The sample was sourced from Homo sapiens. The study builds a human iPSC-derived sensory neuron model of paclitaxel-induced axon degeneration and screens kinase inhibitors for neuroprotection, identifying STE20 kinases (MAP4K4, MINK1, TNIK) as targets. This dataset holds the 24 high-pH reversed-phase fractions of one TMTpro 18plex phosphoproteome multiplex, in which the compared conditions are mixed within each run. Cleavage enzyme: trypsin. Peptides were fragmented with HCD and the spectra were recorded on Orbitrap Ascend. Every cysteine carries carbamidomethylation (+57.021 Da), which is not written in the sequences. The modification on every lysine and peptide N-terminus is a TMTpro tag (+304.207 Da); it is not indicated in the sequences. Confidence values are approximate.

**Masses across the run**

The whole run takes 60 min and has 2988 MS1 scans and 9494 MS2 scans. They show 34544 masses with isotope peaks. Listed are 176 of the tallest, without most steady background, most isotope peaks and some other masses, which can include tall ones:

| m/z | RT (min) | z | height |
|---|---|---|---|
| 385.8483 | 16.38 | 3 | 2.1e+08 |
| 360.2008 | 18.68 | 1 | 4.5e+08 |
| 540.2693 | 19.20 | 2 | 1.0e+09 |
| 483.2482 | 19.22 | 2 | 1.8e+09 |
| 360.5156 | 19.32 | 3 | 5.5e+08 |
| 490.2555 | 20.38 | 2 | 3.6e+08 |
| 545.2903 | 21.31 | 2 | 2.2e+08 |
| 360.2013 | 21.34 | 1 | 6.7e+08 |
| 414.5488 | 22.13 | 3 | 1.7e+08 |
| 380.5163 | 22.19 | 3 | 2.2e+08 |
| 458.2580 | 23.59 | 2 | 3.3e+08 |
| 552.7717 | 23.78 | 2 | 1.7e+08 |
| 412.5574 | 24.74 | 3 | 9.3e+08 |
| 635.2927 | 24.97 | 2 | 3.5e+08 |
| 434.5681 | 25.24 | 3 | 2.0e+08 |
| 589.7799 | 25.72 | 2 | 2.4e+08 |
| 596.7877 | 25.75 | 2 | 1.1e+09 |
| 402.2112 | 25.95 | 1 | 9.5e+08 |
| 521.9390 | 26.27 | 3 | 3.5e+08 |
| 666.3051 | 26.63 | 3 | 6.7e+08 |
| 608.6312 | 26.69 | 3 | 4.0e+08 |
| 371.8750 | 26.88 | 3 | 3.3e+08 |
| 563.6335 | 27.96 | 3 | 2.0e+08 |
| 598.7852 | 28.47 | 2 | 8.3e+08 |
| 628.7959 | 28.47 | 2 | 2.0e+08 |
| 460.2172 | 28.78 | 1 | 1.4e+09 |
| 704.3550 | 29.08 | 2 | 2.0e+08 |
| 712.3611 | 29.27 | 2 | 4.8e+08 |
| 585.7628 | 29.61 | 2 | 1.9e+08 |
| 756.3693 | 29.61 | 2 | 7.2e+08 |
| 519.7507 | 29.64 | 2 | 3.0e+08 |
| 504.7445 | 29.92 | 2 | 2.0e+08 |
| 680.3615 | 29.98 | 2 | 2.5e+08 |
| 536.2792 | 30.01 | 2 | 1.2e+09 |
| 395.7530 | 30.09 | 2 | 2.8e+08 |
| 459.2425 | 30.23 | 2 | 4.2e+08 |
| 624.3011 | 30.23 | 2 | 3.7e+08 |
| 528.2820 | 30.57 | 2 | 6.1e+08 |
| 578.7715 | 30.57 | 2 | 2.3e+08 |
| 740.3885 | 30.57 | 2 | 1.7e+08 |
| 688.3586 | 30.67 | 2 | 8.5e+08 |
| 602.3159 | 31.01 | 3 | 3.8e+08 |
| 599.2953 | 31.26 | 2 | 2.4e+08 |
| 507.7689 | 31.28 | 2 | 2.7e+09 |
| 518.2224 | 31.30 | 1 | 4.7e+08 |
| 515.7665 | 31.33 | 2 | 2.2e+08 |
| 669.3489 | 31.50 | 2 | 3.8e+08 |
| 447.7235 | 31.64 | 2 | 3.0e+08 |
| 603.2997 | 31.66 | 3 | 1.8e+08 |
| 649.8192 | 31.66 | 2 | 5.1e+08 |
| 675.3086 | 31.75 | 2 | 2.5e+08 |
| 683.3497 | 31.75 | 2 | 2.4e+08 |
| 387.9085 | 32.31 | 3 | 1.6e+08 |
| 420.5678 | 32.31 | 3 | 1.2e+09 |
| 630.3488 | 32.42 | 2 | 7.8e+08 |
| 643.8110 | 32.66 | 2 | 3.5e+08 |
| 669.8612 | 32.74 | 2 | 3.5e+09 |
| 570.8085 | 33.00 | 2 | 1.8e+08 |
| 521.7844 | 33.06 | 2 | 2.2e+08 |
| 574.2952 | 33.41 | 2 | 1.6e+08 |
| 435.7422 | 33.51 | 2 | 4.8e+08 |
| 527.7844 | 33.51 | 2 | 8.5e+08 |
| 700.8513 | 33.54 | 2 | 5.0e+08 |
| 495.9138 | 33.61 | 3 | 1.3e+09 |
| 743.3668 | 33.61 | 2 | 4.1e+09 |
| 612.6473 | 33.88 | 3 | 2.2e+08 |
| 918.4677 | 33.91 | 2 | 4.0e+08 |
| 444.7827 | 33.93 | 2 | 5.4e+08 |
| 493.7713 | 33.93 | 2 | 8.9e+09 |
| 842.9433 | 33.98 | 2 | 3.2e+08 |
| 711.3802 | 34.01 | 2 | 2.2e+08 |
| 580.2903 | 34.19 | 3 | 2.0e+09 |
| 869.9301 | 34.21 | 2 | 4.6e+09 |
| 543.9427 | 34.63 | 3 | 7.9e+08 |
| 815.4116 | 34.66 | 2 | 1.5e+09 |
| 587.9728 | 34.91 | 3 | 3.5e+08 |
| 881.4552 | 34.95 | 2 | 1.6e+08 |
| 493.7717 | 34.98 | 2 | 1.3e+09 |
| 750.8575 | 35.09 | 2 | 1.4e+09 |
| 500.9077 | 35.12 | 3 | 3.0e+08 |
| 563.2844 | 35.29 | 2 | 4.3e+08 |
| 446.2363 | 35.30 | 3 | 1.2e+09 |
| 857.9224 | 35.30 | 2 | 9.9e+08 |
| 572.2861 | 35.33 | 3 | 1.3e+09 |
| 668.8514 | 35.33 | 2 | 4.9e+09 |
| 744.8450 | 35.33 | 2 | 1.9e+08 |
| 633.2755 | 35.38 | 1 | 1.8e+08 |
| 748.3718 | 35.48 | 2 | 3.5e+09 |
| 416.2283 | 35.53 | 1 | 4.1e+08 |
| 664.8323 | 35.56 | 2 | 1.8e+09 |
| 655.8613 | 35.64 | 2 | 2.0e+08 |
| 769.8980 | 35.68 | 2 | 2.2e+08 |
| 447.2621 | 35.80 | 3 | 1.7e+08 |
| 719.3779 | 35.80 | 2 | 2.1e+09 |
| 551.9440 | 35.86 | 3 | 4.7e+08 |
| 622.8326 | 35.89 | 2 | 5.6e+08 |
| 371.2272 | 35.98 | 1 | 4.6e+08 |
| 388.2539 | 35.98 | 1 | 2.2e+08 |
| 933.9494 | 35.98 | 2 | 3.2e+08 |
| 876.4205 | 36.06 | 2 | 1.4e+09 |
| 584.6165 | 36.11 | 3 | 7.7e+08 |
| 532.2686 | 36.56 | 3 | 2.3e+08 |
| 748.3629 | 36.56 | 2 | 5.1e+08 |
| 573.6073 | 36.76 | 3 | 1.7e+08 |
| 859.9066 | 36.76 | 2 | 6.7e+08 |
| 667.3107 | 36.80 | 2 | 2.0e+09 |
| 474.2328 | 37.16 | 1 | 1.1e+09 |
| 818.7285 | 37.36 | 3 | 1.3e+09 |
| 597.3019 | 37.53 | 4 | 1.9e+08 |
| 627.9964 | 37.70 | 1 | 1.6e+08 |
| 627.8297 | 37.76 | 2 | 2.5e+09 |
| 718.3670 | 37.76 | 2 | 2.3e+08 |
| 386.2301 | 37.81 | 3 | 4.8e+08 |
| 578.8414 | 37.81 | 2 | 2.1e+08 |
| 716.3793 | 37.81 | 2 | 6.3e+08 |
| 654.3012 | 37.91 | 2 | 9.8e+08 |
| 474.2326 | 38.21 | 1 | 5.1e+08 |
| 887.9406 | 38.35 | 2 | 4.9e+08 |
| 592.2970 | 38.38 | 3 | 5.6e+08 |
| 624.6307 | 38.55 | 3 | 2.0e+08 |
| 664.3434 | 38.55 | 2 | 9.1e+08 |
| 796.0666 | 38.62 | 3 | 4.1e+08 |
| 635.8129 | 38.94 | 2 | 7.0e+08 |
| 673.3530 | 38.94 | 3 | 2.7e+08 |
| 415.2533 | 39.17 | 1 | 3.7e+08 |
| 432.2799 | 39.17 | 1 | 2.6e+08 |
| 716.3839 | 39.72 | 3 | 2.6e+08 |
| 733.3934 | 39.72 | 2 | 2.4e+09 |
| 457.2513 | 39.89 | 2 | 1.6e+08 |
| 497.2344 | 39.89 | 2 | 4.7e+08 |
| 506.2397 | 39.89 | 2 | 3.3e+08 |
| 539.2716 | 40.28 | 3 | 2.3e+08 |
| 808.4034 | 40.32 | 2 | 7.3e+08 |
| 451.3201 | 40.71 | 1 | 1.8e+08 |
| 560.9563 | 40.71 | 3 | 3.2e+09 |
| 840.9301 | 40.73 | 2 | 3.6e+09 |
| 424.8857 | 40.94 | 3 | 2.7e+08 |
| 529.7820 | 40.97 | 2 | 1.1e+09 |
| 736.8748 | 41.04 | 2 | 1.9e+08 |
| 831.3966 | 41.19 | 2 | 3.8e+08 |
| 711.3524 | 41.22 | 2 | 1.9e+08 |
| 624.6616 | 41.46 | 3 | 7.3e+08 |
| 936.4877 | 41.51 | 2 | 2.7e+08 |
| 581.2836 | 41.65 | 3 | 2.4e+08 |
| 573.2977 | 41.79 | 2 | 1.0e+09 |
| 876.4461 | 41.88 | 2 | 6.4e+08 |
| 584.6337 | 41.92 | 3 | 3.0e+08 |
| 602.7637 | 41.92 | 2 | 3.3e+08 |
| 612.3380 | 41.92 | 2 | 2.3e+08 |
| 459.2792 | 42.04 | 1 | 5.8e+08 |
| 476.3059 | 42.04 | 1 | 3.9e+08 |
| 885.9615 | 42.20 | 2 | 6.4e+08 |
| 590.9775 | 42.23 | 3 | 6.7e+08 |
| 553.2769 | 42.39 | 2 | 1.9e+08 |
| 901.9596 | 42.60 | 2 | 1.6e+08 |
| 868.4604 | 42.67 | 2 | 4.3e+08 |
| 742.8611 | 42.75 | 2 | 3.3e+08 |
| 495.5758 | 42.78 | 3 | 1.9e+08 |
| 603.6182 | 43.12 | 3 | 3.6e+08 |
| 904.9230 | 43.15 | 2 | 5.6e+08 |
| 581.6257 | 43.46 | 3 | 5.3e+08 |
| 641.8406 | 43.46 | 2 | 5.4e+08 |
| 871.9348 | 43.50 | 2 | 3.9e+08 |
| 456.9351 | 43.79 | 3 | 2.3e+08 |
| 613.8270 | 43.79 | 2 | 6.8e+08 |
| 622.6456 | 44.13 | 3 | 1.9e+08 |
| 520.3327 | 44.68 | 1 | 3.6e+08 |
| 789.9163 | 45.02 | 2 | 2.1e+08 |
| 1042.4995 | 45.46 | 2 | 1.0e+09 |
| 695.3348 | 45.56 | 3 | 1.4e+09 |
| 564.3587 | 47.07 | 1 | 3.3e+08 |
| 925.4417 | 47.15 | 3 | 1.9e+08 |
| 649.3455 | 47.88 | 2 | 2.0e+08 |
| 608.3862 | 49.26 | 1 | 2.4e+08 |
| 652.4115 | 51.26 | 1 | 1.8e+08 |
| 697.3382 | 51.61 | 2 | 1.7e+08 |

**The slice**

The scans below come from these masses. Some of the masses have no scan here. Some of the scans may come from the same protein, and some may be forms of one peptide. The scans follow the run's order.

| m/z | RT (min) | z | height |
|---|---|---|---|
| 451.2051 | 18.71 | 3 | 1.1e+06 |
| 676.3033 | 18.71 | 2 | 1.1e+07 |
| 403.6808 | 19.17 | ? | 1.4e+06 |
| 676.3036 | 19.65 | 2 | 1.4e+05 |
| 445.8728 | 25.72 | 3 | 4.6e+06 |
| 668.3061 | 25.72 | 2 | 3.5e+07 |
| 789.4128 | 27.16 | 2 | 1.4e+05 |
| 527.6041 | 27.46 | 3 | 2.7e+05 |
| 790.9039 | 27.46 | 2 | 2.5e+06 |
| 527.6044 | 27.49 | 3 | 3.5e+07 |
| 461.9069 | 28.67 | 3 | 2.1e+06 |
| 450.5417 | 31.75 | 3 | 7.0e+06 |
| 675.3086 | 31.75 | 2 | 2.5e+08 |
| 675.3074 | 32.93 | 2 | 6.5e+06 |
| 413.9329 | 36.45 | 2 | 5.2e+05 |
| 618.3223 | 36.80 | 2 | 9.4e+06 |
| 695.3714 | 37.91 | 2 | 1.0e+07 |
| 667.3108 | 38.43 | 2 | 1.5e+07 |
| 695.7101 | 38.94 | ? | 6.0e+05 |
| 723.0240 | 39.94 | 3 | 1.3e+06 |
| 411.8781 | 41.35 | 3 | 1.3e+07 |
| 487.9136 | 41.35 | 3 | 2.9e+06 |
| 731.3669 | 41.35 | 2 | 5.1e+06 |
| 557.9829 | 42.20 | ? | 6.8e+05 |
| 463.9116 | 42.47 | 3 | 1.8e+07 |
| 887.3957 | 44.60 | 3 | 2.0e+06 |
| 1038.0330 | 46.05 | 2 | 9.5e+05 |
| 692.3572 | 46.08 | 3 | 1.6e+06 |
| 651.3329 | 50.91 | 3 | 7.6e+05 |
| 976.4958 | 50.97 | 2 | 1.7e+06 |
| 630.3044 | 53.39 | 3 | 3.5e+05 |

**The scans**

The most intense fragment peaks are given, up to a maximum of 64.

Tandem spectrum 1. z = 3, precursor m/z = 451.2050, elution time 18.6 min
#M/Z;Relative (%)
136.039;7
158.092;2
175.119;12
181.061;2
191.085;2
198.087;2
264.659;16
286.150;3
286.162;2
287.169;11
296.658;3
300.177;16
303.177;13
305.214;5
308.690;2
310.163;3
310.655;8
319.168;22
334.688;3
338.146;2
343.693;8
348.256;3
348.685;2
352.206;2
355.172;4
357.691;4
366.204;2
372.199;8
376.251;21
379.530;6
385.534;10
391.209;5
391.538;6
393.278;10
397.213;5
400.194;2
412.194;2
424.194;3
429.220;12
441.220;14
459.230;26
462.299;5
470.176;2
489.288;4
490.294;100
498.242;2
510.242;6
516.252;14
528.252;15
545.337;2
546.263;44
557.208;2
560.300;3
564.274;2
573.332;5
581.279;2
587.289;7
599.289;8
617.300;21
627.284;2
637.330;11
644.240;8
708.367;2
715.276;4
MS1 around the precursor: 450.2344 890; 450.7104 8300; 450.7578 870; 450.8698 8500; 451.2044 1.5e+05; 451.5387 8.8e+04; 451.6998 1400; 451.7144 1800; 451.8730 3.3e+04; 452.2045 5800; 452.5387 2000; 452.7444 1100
Assignments:
158.092: y1-NH3
175.119: y1
286.150: y2-NH3
303.177: y2
305.214: intact tag
348.256: a1
372.199: y3-H3PO4
376.251: b1
459.230: y4-H3PO4
462.299: a2
470.176: y3
490.294: b2
546.263: y5-H3PO4
557.208: y4
573.332: b3-CH4SO
617.300: y6-H3PO4
637.330: b3
644.240: y5
708.367: b4
715.276: y6
Peptide: ANM(+15.99)ASSS(+79.97)QR
Confidence: 0.98

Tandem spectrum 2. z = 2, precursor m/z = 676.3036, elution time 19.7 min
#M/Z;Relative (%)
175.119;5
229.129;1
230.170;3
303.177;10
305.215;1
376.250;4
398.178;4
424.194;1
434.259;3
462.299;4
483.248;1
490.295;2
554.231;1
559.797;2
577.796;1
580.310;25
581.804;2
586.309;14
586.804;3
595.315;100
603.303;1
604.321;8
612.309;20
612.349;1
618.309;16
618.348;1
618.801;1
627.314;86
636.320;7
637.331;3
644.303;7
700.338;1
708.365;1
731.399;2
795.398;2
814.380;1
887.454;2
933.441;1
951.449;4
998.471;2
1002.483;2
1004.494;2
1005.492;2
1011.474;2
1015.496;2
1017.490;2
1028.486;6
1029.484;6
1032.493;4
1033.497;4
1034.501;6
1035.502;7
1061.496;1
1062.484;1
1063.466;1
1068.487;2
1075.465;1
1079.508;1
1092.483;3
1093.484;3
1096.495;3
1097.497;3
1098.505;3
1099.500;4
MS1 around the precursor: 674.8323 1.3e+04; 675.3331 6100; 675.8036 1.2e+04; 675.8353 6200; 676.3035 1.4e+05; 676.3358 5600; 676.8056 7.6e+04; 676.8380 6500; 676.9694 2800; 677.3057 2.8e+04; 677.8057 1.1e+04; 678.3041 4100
Same neutral mass as scan 1, at another charge. The peaks in common include that scan's b1, b2, b3, b4, y1 and y2.
Assignments:
175.119: y1
303.177: y2
305.215: intact tag
376.250: b1
462.299: a2
490.295: b2
627.314: precursor-H3PO4²⁺
637.331: b3
644.303: precursor-CH4SO²⁺
708.365: b4
731.399: b5-CH4SO
795.398: b5
951.449: b7-H3PO4
1079.508: b8-H3PO4
Peptide: ANM(+15.99)ASSS(+79.97)QR
Confidence: 0.60
Alternative assignments: ANM(+15.99)ASS(+79.97)SQR - 0.35

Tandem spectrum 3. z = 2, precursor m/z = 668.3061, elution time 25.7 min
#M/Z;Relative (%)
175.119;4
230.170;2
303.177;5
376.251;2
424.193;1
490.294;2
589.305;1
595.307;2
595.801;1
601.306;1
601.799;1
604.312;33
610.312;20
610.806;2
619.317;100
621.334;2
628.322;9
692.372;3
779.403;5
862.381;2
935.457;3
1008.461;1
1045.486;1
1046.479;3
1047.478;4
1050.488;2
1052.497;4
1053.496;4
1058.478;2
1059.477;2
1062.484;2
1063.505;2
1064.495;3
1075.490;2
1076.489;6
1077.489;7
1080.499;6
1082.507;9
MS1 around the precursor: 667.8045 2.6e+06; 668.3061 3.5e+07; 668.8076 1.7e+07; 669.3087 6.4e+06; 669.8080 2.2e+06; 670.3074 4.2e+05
Against scan 1, the neutral mass is about 16.00 Da lighter. Shared peaks include that scan's b1, b2, y1 and y2. Shifted by that mass: that scan's b3 to 621.334, b4 to 692.372.
Assignments:
175.119: y1
303.177: y2
376.251: b1
490.294: b2
604.312: b3-NH3
619.317: precursor-H3PO4²⁺
621.334: b3
692.372: b4
779.403: b5
862.381: y8-H3PO4
935.457: b7-H3PO4
1063.505: b8-H3PO4
Peptide: ANMASSS(+79.97)QR
Confidence: 0.60
Alternative assignments: ANMASS(+79.97)SQR - 0.35

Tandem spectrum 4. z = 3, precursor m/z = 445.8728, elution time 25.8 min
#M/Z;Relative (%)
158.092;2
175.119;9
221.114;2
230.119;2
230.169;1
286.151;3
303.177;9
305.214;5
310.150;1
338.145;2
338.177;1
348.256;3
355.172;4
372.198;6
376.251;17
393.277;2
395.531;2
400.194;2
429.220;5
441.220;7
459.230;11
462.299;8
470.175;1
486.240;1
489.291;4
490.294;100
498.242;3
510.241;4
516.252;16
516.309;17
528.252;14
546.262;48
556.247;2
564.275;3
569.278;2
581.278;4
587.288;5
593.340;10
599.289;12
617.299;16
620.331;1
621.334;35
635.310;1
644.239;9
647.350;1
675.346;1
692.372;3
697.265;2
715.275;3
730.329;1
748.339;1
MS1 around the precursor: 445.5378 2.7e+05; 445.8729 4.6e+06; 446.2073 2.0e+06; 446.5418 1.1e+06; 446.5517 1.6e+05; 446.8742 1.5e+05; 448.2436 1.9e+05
Compared with scan 1, this peptide measures about 16.00 Da lighter. Recurring here: that scan's b1, b2, y1, y2, y3, y5 and y6. Shifted by that mass: that scan's b3 to 621.334, b4 to 692.372.
Assignments:
158.092: y1-NH3
175.119: y1
230.119: y4-H3PO4²⁺
286.151: y2-NH3
303.177: y2
305.214: intact tag
348.256: a1
372.198: y3-H3PO4
376.251: b1
459.230: y4-H3PO4
462.299: a2
470.175: y3
490.294: b2
546.262: y5-H3PO4
593.340: a3
617.299: y6-H3PO4
621.334: b3
644.239: y5
675.346: b4-NH3
692.372: b4
697.265: y6-H2O
715.275: y6
748.339: y7-H3PO4
Peptide: ANMASSS(+79.97)QR
Confidence: 0.95

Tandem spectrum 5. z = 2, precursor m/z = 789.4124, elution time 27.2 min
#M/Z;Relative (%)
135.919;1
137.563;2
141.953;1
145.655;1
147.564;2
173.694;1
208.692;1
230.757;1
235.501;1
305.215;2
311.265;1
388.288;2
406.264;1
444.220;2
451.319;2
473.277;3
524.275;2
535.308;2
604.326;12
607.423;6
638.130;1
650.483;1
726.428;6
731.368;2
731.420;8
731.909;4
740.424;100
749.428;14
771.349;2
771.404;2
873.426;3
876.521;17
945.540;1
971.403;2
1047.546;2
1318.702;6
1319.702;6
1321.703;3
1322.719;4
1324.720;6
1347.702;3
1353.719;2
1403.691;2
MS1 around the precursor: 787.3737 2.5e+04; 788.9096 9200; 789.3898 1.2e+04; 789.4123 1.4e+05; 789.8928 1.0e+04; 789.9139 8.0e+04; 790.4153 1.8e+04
Assignments:
305.215: intact tag
406.264: b1
451.319: y1
473.277: y6-H3PO4²⁺
535.308: b2
604.326: b3-H3PO4
607.423: y2
740.424: precursor-H3PO4²⁺
873.426: b6-H3PO4
876.521: y5
945.540: y6-H3PO4
971.403: b6
Peptide: TES(+79.97)PGDRK
Confidence: 0.80
Alternative assignments: other - 0.20

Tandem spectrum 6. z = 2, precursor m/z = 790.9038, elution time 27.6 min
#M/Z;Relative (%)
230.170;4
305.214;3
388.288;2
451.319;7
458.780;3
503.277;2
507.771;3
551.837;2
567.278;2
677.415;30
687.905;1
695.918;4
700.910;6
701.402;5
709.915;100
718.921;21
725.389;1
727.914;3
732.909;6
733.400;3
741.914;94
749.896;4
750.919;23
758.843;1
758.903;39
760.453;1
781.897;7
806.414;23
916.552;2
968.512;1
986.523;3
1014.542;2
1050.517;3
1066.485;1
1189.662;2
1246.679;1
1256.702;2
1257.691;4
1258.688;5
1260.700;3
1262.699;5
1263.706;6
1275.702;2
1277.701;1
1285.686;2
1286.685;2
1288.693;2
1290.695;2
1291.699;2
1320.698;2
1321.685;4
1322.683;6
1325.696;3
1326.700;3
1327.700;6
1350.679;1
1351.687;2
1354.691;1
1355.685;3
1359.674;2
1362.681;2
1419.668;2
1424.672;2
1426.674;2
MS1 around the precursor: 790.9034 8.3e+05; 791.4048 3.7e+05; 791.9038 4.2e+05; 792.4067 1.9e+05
Assignments:
305.214: intact tag
451.319: y1
458.780: y5-H3PO4²⁺
503.277: b2-CH4SO
507.771: y5²⁺
567.278: b2
677.415: y3
741.914: precursor-H3PO4²⁺
758.903: precursor-CH4SO²⁺
760.453: y4-H3PO4
781.897: precursor-H2O²⁺
806.414: b4-H3PO4
916.552: y5-H3PO4
1014.542: y5
1066.485: b6-CH4SO
Peptide: M(+15.99)DRT(+79.97)PEK
Confidence: 0.99

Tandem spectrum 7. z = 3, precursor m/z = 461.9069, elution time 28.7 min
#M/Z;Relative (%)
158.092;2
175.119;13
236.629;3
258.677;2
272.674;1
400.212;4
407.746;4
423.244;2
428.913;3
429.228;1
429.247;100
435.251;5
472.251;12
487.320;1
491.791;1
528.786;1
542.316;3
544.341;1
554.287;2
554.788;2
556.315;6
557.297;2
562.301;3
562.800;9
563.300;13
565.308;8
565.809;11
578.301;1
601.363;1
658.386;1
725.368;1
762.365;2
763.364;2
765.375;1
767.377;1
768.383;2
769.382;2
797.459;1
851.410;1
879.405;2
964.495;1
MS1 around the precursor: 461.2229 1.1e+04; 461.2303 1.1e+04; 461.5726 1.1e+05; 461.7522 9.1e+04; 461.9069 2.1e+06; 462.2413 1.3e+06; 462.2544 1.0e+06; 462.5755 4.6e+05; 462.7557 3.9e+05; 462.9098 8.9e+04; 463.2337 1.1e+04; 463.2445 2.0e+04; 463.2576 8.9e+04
Assignments:
158.092: y1-NH3
175.119: y1
236.629: y4²⁺
400.212: y8²⁺
407.746: b6-H3PO4²⁺
429.247: precursor-H3PO4³⁺
472.251: y4
487.320: b2-H3PO4
491.791: b8-H3PO4²⁺
544.341: b3-H3PO4
556.315: b9-H3PO4²⁺
557.297: a2
601.363: b4-H3PO4
658.386: b5-H3PO4
725.368: y7-NH3
Peptide: LS(+79.97)GGGRPAER
Confidence: 0.99

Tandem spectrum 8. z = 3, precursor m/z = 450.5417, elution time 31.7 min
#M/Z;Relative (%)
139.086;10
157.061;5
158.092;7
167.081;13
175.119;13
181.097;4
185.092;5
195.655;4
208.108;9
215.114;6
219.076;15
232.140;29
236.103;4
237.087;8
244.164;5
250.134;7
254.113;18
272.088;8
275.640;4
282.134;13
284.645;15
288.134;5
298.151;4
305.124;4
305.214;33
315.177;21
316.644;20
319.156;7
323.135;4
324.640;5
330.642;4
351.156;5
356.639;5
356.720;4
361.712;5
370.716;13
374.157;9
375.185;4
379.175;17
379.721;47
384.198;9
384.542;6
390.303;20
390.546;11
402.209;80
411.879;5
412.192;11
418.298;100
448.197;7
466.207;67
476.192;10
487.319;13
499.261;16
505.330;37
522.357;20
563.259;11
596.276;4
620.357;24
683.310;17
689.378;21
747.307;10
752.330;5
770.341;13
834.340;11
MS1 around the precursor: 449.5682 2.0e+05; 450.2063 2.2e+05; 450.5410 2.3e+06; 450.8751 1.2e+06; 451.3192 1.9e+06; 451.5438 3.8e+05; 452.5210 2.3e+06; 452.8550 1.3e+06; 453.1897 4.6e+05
Assignments:
158.092: y1-NH3
167.081: internal-PS-H2O
175.119: y1
185.092: internal-PS
215.114: y2-NH3
232.140: y2
250.134: y5-CH4SO²⁺
282.134: y5²⁺
305.214: intact tag
315.177: y3-CH4SO
316.644: y6-H3PO4²⁺
374.157: y7-H3PO4²⁺
379.175: y3
390.303: a1
402.209: y4-CH4SO
418.298: b1
448.197: y4-H2O
466.207: y4
487.319: b2-H2O
499.261: y5-CH4SO
505.330: b2
563.259: y5
620.357: b3
689.378: b4-H3PO4
747.307: y7-H3PO4
834.340: y8-H3PO4
Peptide: LSDS(+79.97)PSM(+15.99)GR
Confidence: 0.99

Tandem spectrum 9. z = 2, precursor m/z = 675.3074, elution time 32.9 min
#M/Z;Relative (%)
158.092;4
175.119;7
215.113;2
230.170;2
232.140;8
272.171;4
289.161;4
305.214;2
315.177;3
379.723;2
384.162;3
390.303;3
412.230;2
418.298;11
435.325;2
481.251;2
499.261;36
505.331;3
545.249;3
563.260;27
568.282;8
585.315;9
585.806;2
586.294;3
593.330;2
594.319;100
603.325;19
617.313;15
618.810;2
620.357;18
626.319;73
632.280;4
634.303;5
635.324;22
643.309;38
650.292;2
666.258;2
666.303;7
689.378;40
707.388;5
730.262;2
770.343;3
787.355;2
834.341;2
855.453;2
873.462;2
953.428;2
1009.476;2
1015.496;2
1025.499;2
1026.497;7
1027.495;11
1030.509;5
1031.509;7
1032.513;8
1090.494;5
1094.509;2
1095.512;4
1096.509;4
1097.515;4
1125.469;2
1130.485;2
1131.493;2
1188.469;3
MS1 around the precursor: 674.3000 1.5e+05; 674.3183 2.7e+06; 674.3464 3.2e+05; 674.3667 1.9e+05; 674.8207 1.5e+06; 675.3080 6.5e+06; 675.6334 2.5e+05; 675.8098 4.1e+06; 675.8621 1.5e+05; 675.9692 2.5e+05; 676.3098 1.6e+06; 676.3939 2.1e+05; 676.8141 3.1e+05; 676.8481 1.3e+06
The same neutral mass as scan 8, at another charge. The peaks in common include that scan's b1, b2, b3, y1, y2 and y5.
Assignments:
158.092: y1-NH3
175.119: y1
215.113: y2-NH3
232.140: y2
305.214: intact tag
315.177: y3-CH4SO
390.303: a1
418.298: b1
499.261: y5-CH4SO
505.331: b2
545.249: y5-H2O
563.260: y5
620.357: b3
626.319: precursor-H3PO4²⁺
632.280: y6-H3PO4
643.309: precursor-CH4SO²⁺
666.258: y6-CH4SO
666.303: precursor-H2O²⁺
689.378: b4-H3PO4
730.262: y6
787.355: b4
834.341: y8-H3PO4
873.462: b6-H3PO4
953.428: b6-H2O
Peptide: LSDS(+79.97)PSM(+15.99)GR
Confidence: 0.99

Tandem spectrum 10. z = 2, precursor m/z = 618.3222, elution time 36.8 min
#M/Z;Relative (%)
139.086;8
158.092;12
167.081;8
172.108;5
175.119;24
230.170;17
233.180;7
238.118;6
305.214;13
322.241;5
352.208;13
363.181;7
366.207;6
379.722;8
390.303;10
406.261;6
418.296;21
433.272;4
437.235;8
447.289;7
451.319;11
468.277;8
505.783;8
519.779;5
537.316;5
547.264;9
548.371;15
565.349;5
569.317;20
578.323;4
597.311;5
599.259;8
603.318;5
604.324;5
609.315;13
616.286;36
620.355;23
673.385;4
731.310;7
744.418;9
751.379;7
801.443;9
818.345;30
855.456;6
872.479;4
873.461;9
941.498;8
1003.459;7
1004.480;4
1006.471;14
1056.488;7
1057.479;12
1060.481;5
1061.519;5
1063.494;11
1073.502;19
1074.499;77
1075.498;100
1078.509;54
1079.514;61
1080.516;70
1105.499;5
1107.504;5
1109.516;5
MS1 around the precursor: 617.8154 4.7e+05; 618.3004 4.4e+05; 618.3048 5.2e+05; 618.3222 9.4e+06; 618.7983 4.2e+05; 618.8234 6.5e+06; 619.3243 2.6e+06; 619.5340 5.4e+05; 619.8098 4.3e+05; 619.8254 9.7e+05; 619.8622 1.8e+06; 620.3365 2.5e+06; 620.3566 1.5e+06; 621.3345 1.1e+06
Relative to scan 9, the neutral mass is about 113.97 Da lighter. Shared peaks include that scan's b1, b3 and y1. Moved by the same mass: scan 9's y6 to 616.286.
Assignments:
158.092: y1-NH3
175.119: y1
305.214: intact tag
363.181: y3
390.303: a1
418.296: b1
547.264: y5
599.259: y6-NH3
609.315: precursor-H2O²⁺
616.286: y6
620.355: b3
731.310: y7
818.345: y8
855.456: b6-H2O
873.461: b6
1061.519: b8
Peptide: LSDS(-18.01)PSMGR
Confidence: 0.85
Alternative assignments: LSDSPS(-18.01)MGR - 0.05

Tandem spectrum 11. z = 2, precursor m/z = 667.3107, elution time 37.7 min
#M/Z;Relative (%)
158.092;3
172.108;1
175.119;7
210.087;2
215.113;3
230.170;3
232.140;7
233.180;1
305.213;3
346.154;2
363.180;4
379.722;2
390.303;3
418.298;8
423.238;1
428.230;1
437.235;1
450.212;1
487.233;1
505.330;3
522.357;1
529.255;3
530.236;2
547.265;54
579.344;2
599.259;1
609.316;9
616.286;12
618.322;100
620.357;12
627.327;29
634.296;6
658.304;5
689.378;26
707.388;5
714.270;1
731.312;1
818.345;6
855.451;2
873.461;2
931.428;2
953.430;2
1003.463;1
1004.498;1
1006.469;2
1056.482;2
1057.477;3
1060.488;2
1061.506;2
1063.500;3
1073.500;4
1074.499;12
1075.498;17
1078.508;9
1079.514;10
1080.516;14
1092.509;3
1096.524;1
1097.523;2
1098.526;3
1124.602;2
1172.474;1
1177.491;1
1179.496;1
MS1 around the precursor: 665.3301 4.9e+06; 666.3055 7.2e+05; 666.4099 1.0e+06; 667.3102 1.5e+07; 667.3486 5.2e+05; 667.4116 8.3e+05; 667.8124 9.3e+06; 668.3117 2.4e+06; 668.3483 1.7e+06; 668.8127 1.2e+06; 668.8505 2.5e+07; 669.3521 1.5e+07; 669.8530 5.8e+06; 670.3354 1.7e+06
Relative to scan 9, this peptide measures about 15.99 Da lighter. The peaks in common include scan 9's b1, b2, b3, y1 and y2. Shifted by that mass: scan 9's y5 to 547.265.
Assignments:
158.092: y1-NH3
175.119: y1
215.113: y2-NH3
232.140: y2
305.213: intact tag
346.154: y3-NH3
363.180: y3
390.303: a1
418.298: b1
450.212: y4
505.330: b2
529.255: y5-H2O
530.236: y5-NH3
547.265: y5
616.286: y6-H3PO4
618.322: precursor-H3PO4²⁺
620.357: b3
658.304: precursor-H2O²⁺
689.378: b4-H3PO4
731.312: y7-H3PO4
818.345: y8-H3PO4
873.461: b6-H3PO4
953.430: b6-H2O
1004.498: b7-H3PO4
Peptide: LSDS(+79.97)PSMGR
Confidence: 0.99

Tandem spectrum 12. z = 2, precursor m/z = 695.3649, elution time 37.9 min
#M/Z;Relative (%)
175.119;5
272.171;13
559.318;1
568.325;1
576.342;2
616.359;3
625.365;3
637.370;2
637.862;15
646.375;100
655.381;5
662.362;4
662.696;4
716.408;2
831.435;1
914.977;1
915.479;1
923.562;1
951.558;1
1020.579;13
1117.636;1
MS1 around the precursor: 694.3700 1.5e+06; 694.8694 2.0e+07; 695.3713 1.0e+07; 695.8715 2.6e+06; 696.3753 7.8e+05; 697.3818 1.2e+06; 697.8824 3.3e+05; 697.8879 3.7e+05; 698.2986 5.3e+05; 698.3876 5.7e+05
Assignments:
175.119: y1
272.171: y2
559.318: b2-NH3
576.342: b2
646.375: precursor-H3PO4²⁺
716.408: y6-H3PO4
831.435: y7-H3PO4
923.562: a5
951.558: b5
1020.579: b6-H3PO4
1117.636: b7-H3PO4
Peptide: RDVYLS(+79.97)PR
Confidence: 0.99

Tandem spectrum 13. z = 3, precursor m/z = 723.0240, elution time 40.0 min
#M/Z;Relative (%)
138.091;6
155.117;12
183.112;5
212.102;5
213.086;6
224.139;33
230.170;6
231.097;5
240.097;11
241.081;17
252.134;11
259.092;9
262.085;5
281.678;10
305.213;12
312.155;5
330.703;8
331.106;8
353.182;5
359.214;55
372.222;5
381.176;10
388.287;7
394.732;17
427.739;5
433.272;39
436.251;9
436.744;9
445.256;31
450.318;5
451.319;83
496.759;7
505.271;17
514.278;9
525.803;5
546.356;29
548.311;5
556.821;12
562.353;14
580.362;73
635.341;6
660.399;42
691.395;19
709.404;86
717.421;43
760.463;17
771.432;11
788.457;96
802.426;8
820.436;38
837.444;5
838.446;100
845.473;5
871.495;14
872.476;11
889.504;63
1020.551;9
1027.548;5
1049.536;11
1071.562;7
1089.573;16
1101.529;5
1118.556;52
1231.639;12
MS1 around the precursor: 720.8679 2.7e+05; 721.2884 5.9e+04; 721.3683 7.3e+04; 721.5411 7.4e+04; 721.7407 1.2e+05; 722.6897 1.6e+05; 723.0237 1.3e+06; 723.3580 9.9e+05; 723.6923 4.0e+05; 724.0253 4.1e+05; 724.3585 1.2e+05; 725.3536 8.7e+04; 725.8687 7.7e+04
Assignments:
231.097: internal-EE-CO
241.081: internal-EE-H2O
259.092: internal-EE
262.085: internal-TC
281.678: y2-H2O²⁺
305.213: intact tag
433.272: b1
451.319: y1
546.356: b2
562.353: y2-H2O
580.362: y2
660.399: b3
691.395: y3-H2O
709.404: y3
717.421: b4
760.463: a5
771.432: b5-NH3
788.457: b5
820.436: y4-H2O
838.446: y4
871.495: b6-H2O
872.476: b6-NH3
889.504: b6
1020.551: y6-H3PO4
1049.536: b7
1118.556: b8-H3PO4
1231.639: b9-H3PO4
Peptide: QINGATCS(+79.97)IEEEK
Confidence: 0.99

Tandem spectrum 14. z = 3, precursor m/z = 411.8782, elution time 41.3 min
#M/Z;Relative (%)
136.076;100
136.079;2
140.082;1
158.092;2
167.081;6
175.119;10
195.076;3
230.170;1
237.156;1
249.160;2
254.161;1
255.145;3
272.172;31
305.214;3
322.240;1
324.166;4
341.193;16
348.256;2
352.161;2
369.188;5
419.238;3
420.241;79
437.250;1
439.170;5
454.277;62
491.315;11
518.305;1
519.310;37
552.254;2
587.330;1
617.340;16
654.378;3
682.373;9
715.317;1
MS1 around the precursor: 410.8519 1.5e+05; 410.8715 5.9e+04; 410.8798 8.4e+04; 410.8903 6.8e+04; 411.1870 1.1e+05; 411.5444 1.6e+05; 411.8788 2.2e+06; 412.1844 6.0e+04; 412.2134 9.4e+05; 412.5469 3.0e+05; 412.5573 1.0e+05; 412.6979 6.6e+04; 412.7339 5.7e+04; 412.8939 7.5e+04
Relative to scan 12, this peptide measures about 156.10 Da lighter. Recurring here: scan 12's y1 and y2. Shifted by that mass: that scan's b2 to 420.241 (b1 here).
Assignments:
136.076: immonium Y
158.092: y1-NH3
175.119: y1
254.161: y2-H2O
255.145: y2-NH3
272.172: y2
305.214: intact tag
341.193: y3-H3PO4
420.241: b1
439.170: y3
454.277: y4-H3PO4
491.315: a2
519.310: b2
552.254: y4
617.340: y5-H3PO4
654.378: a3
682.373: b3
715.317: y5
Peptide: DVYLS(+79.97)PR
Confidence: 0.99

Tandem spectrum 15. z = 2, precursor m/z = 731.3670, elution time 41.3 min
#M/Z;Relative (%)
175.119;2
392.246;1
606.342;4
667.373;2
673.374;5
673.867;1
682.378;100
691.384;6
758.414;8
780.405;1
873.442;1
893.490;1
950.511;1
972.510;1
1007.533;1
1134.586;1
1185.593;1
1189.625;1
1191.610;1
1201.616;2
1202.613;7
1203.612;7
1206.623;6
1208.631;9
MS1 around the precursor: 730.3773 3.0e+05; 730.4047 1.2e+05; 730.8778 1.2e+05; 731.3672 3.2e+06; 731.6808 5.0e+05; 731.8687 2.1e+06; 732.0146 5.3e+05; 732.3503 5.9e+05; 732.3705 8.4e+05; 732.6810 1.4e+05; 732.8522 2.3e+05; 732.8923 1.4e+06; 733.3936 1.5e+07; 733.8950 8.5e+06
Assignments:
175.119: y1
392.246: b1
606.342: b3
682.378: precursor-H3PO4²⁺
758.414: y8-H3PO4
780.405: b5
873.442: y9-H3PO4
893.490: b6
950.511: b7
972.510: y10-H3PO4
1007.533: b8
Peptide: SVDSSLGGLS(+79.97)R
Confidence: 0.99

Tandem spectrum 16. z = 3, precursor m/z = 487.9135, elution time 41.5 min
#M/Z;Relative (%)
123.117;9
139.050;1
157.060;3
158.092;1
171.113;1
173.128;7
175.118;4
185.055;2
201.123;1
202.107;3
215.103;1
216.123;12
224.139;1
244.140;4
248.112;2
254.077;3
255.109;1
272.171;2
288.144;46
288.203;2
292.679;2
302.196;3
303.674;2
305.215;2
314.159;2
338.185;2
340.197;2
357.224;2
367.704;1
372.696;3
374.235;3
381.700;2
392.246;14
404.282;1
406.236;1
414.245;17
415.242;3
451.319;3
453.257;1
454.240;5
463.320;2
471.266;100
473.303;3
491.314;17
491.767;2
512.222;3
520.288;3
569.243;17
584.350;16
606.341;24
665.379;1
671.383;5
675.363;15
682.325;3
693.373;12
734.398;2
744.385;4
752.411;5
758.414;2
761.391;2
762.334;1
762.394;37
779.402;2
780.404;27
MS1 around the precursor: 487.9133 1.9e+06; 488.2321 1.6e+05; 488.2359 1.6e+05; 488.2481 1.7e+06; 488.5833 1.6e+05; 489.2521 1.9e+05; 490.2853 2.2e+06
Same neutral mass as scan 15, at another charge and at about the same time. Shared peaks include scan 15's b1, b3, b5 and y1.
Assignments:
158.092: y1-NH3
171.113: internal-LG
173.128: internal-SL-CO
175.118: y1
201.123: internal-SL
215.103: internal-VD
244.140: y2-H3PO4
292.679: y6-H3PO4²⁺
305.215: intact tag
357.224: y3-H3PO4
392.246: b1
414.245: y4-H3PO4
463.320: a2
471.266: y5-H3PO4
473.303: b2-H2O
491.314: b2
512.222: y4
569.243: y5
584.350: y6-H3PO4
606.341: b3
665.379: a4
671.383: y7-H3PO4
675.363: b4-H2O
682.325: y6
693.373: b4
752.411: a5
758.414: y8-H3PO4
762.394: b5-H2O
780.404: b5
Peptide: SVDSSLGGLS(+79.97)R
Confidence: 0.99

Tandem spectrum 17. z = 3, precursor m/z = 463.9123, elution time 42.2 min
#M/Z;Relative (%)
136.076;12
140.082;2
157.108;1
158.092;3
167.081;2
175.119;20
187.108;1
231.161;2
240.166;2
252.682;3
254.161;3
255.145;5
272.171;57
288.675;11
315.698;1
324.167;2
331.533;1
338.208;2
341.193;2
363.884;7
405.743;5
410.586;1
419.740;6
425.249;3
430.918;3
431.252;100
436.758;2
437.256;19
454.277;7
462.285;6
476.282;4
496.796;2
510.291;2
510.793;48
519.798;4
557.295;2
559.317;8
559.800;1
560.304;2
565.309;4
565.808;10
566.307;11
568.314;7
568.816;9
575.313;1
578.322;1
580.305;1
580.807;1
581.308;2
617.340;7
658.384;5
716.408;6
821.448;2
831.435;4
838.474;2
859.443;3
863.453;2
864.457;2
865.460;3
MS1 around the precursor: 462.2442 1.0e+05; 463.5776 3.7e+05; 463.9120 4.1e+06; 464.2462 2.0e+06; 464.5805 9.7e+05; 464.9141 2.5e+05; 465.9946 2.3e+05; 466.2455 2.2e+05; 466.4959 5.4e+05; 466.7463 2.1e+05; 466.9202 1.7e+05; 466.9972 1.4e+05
Relative to scan 14, this peptide measures about 156.10 Da heavier. Recurring here: that scan's y1 and y2. Shifted by that mass: that scan's b3 to 838.474 (b4 here).
Assignments:
136.076: immonium Y
157.108: y1-H2O
158.092: y1-NH3
175.119: y1
231.161: b1²⁺
254.161: y2-H2O
255.145: y2-NH3
272.171: y2
288.675: b2²⁺
338.208: b3²⁺
341.193: y3-H3PO4
419.740: b4²⁺
431.252: precursor-H3PO4³⁺
454.277: y4-H3PO4
476.282: b5²⁺
510.793: b6-H3PO4²⁺
559.317: b2-NH3
617.340: y5-H3PO4
658.384: b3-NH3
716.408: y6-H3PO4
821.448: b4-NH3
831.435: y7-H3PO4
838.474: b4
Peptide: RDVYLS(+79.97)PR
Confidence: 0.99

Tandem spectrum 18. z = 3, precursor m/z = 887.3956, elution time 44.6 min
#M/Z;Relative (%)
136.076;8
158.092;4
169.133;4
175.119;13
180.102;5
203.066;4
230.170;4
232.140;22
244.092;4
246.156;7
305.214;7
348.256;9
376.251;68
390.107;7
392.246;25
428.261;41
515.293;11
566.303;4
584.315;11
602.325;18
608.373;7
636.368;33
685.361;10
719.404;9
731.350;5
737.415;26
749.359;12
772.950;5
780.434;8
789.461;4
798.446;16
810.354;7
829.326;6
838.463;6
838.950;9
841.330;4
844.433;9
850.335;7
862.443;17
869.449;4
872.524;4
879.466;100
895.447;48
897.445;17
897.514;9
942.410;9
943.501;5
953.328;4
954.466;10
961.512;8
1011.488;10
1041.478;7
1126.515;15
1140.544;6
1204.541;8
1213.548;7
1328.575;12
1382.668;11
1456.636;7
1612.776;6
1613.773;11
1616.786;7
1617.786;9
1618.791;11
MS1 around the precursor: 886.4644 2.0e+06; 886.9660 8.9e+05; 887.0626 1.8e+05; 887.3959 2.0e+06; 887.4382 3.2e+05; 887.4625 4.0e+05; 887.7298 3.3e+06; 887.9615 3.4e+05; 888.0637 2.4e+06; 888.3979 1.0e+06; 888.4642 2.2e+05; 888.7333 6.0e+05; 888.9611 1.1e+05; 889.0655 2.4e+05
Assignments:
136.076: immonium Y
158.092: y1-NH3
175.119: y1
203.066: internal-DS
232.140: y2
244.092: internal-DQ
305.214: intact tag
348.256: a1
376.251: b1
390.107: internal-CGGD
428.261: y4
515.293: y5
584.315: y6-H3PO4
608.373: a3
636.368: b3
719.404: b4-H2O
731.350: y7-H3PO4
737.415: b4
829.326: y7
844.433: y8-H3PO4
869.449: a5
897.445: b5
942.410: y8
943.501: y9-H3PO4
954.466: b6
1011.488: b7
1041.478: y9
1126.515: b8
1140.544: y10-CH4SO
1204.541: y10
1213.548: b9
1328.575: b10
1456.636: b11
Peptide: APYTCGGDSDQYVLM(+15.99)S(+79.97)SPVGR
Confidence: 0.45
Alternative assignments: APYTCGGDSDQYVLM(+15.99)SS(+79.97)PVGR - 0.30; APYTCGGDSDQY(+79.97)VLM(+15.99)SSPVGR - 0.20

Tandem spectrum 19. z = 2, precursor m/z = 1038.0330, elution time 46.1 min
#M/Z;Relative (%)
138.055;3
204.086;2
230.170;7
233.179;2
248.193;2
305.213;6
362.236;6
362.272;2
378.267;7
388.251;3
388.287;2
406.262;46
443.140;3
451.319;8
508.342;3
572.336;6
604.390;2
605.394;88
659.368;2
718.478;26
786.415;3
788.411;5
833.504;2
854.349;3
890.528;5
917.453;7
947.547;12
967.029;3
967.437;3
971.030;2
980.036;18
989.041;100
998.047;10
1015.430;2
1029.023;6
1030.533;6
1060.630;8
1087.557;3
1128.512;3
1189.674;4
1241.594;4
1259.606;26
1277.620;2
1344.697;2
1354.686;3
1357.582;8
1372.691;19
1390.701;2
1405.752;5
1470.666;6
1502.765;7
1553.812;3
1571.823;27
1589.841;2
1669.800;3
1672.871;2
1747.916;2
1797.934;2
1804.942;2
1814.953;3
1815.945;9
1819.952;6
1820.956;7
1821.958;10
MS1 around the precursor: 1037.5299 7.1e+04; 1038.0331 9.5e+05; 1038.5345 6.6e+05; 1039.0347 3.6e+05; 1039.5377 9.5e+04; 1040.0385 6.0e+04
Assignments:
305.213: intact tag
378.267: a1
406.262: b1
451.319: y1
508.342: y2
572.336: b3-H3PO4
605.394: y3
659.368: b4-H3PO4
718.478: y4
786.415: y13-H3PO4²⁺
788.411: b5-H3PO4
833.504: y5
890.528: y6
917.453: b6-H3PO4
947.547: y7
989.041: precursor-H3PO4²⁺
1015.430: b6
1029.023: precursor-H2O²⁺
1030.533: b7-H3PO4
1060.630: y8
1087.557: b8-H3PO4
1128.512: b7
1189.674: y9
1259.606: b10-H3PO4
1357.582: b10
1372.691: b11-H3PO4
1405.752: y11
1470.666: b11
1571.823: y13-H3PO4
1669.800: y13
Peptide: TPS(+79.97)SEELGGDIPGK
Confidence: 0.98

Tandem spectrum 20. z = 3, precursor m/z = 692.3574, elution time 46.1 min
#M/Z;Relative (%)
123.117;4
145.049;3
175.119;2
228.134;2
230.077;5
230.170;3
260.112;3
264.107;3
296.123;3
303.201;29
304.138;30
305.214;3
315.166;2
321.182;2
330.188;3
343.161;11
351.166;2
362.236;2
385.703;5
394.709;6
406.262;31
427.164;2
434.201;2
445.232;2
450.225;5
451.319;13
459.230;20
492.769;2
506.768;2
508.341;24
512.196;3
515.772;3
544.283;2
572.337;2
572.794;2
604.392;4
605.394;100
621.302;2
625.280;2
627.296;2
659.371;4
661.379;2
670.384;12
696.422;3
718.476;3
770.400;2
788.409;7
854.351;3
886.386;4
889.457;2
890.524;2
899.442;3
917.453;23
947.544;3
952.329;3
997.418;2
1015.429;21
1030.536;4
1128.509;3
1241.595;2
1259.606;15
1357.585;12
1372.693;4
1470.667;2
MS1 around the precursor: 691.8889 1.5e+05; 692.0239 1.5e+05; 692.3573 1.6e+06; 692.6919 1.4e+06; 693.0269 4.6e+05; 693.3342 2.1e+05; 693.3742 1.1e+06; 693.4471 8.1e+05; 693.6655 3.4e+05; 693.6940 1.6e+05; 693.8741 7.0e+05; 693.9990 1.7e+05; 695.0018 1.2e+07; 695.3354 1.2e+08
The same neutral mass as scan 19, in a different charge state and at about the same time. The peaks in common include scan 19's b10, b11, y1, y2, y3, y4, y6 and y7.
Assignments:
228.134: internal-LGG
230.077: internal-GGD
303.201: y3²⁺
305.214: intact tag
343.161: internal-LGGD
406.262: b1
451.319: y1
508.341: y2
572.337: b3-H3PO4
605.394: y3
659.371: b4-H3PO4
718.476: y4
788.409: b5-H3PO4
886.386: b5
890.524: y6
917.453: b6-H3PO4
947.544: y7
997.418: b6-H2O
1015.429: b6
1030.536: b7-H3PO4
1128.509: b7
1259.606: b10-H3PO4
1357.585: b10
1372.693: b11-H3PO4
1470.667: b11
Peptide: TPS(+79.97)SEELGGDIPGK
Confidence: 0.65
Alternative assignments: TPSS(+79.97)EELGGDIPGK - 0.30

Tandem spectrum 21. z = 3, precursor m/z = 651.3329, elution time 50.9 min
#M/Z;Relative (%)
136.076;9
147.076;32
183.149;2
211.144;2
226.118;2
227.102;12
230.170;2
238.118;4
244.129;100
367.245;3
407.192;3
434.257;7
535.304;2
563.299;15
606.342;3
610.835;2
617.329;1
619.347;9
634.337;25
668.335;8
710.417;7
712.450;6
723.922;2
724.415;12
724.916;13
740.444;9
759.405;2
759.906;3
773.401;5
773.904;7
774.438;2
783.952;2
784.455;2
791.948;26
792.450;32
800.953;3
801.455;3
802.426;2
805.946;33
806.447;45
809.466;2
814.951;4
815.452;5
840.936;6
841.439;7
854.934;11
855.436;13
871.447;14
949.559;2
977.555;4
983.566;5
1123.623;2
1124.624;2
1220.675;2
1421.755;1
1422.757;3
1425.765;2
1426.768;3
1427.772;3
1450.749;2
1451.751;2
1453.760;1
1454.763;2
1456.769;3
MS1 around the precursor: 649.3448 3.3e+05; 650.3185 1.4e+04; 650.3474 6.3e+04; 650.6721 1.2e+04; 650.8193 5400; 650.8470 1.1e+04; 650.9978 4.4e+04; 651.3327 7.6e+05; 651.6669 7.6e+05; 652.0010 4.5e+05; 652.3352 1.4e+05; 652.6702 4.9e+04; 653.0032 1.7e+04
Assignments:
136.076: immonium Y
147.076: y1
183.149: internal-PL-CO
211.144: internal-PL
226.118: y2-H2O
227.102: y2-NH3
244.129: y2
367.245: internal-PLR
407.192: y3
434.257: b1
535.304: a2
563.299: b2
606.342: a3
617.329: y5
619.347: b9-H3PO4²⁺
634.337: b3
668.335: b9²⁺
724.415: b11-H3PO4²⁺
724.916: b11-H3PO4²⁺ 13C
740.444: internal-PLRPLY
773.401: b11²⁺
773.904: b11²⁺ 13C
802.426: b5
805.946: b12-H3PO4²⁺
806.447: b12-H3PO4²⁺ 13C
854.934: b12²⁺
855.436: b12²⁺ 13C
871.447: b6-H3PO4
983.566: y8
1123.623: y10-H3PO4
1124.624: y10-H3PO4 13C
1220.675: y11-H3PO4
Peptide: EEAPAS(+79.97)PLRPLYPQ
Confidence: 0.99

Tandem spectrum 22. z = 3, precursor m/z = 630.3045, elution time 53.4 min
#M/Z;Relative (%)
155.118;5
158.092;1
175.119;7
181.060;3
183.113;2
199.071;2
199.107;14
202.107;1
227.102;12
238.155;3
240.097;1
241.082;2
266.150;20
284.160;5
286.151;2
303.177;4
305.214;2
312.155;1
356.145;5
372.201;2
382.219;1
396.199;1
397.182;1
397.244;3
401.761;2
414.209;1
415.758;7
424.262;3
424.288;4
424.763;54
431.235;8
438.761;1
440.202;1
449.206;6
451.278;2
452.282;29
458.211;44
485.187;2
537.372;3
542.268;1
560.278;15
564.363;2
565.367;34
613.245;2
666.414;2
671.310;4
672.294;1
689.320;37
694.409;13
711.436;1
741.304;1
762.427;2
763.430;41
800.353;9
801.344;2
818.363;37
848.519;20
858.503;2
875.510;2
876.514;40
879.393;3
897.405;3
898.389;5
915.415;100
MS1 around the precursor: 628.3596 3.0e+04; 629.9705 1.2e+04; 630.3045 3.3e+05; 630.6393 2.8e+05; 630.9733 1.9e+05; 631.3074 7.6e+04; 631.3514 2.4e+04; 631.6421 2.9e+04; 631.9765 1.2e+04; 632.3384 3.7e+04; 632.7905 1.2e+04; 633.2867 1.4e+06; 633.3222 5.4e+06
Assignments:
158.092: y1-NH3
175.119: y1
199.107: internal-PE-CO
227.102: internal-PE
286.151: y2-NH3
303.177: y2
305.214: intact tag
356.145: internal-PEE
414.209: y3-NH3
424.288: a1
431.235: y3
449.206: y7-H2O²⁺
452.282: b1
458.211: y7²⁺
485.187: internal-PEEE
537.372: a2
542.268: y4-H2O
560.278: y4
565.367: b2
613.245: internal-PEEEQ
666.414: a3
671.310: y5-H2O
672.294: y5-NH3
689.320: y5
694.409: b3
741.304: internal-PEEEQQ
763.430: b4-H3PO4
800.353: y6-H2O
801.344: y6-NH3
818.363: y6
876.514: b5-H3PO4
897.405: y7-H2O
898.389: y7-NH3
915.415: y7
Peptide: FLES(+79.97)LPEEEQQR
Confidence: 0.99

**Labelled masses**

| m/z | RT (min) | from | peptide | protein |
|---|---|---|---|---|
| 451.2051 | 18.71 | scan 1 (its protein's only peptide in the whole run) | ANM(+15.99)ASSS(+79.97)QR | CETN2 (rests on one peptide) |
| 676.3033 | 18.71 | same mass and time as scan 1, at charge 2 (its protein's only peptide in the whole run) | ANM(+15.99)ASSS(+79.97)QR | CETN2 (rests on one peptide) |
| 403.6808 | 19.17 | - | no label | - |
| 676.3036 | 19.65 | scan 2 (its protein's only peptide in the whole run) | ANM(+15.99)ASSS(+79.97)QR (site uncertain) | CETN2 (rests on one peptide) |
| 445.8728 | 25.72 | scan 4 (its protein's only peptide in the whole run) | ANMASSS(+79.97)QR | CETN2 (rests on one peptide) |
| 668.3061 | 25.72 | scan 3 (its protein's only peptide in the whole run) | ANMASSS(+79.97)QR (site uncertain) | CETN2 (rests on one peptide) |
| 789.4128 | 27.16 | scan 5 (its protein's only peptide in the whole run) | TES(+79.97)PGDRK (uncertain) | SLF2, if the peptide is right (rests on one peptide) |
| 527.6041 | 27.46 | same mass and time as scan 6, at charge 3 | M(+15.99)DRT(+79.97)PEK | RBBP6 (or a close relative) |
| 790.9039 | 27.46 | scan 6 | M(+15.99)DRT(+79.97)PEK | RBBP6 (or a close relative) |
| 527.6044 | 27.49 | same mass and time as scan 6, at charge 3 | M(+15.99)DRT(+79.97)PEK | RBBP6 (or a close relative) |
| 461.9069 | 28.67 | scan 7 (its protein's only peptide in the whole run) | LS(+79.97)GGGRPAER | NUMBL (rests on one peptide) |
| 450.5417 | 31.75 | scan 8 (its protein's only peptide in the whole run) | LSDS(+79.97)PSM(+15.99)GR | PCDH7 (rests on one peptide) |
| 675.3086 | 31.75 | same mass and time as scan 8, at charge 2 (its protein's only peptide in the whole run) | LSDS(+79.97)PSM(+15.99)GR | PCDH7 (rests on one peptide) |
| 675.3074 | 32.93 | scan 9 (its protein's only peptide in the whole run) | LSDS(+79.97)PSM(+15.99)GR | PCDH7 (rests on one peptide) |
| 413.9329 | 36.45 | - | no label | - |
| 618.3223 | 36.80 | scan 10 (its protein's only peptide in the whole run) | LSDS(-18.01)PSMGR (site uncertain) | PCDH7 (rests on one peptide) |
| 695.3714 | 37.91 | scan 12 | RDVYLS(+79.97)PR | RBMX (or a close relative) |
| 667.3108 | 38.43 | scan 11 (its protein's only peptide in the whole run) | LSDS(+79.97)PSMGR | PCDH7 (rests on one peptide) |
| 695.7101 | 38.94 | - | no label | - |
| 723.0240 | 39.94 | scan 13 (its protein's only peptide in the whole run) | QINGATCS(+79.97)IEEEK | FRMD5 (rests on one peptide) |
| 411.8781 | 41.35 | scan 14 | DVYLS(+79.97)PR | RBMX (or a close relative) |
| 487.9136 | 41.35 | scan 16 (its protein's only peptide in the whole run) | SVDSSLGGLS(+79.97)R | ITGB1BP1 (rests on one peptide) |
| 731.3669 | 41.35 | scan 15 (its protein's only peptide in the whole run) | SVDSSLGGLS(+79.97)R | ITGB1BP1 (rests on one peptide) |
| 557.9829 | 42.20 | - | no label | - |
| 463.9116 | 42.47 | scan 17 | RDVYLS(+79.97)PR | RBMX (or a close relative) |
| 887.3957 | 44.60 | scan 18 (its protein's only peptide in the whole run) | APYTCGGDSDQYVLM(+15.99)S(+79.97)SPVGR (site uncertain) | IRS2 (rests on one peptide) |
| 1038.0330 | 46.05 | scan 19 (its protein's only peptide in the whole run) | TPS(+79.97)SEELGGDIPGK | PLCB1 (rests on one peptide) |
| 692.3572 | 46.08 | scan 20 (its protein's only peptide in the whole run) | TPS(+79.97)SEELGGDIPGK (site uncertain) | PLCB1 (rests on one peptide) |
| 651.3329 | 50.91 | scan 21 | EEAPAS(+79.97)PLRPLYPQ | FOXK1 |
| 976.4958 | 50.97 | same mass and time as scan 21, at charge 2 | EEAPAS(+79.97)PLRPLYPQ | FOXK1 |
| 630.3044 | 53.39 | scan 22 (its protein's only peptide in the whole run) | FLES(+79.97)LPEEEQQR | UBTF (rests on one peptide) |

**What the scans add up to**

- Scans 12, 14 and 17: 2 peptides of RNA-binding motif protein, X chromosome (RBMX, P38159). These scans cover residues 203-210 of its 391 residues. Each could also come from a close relative.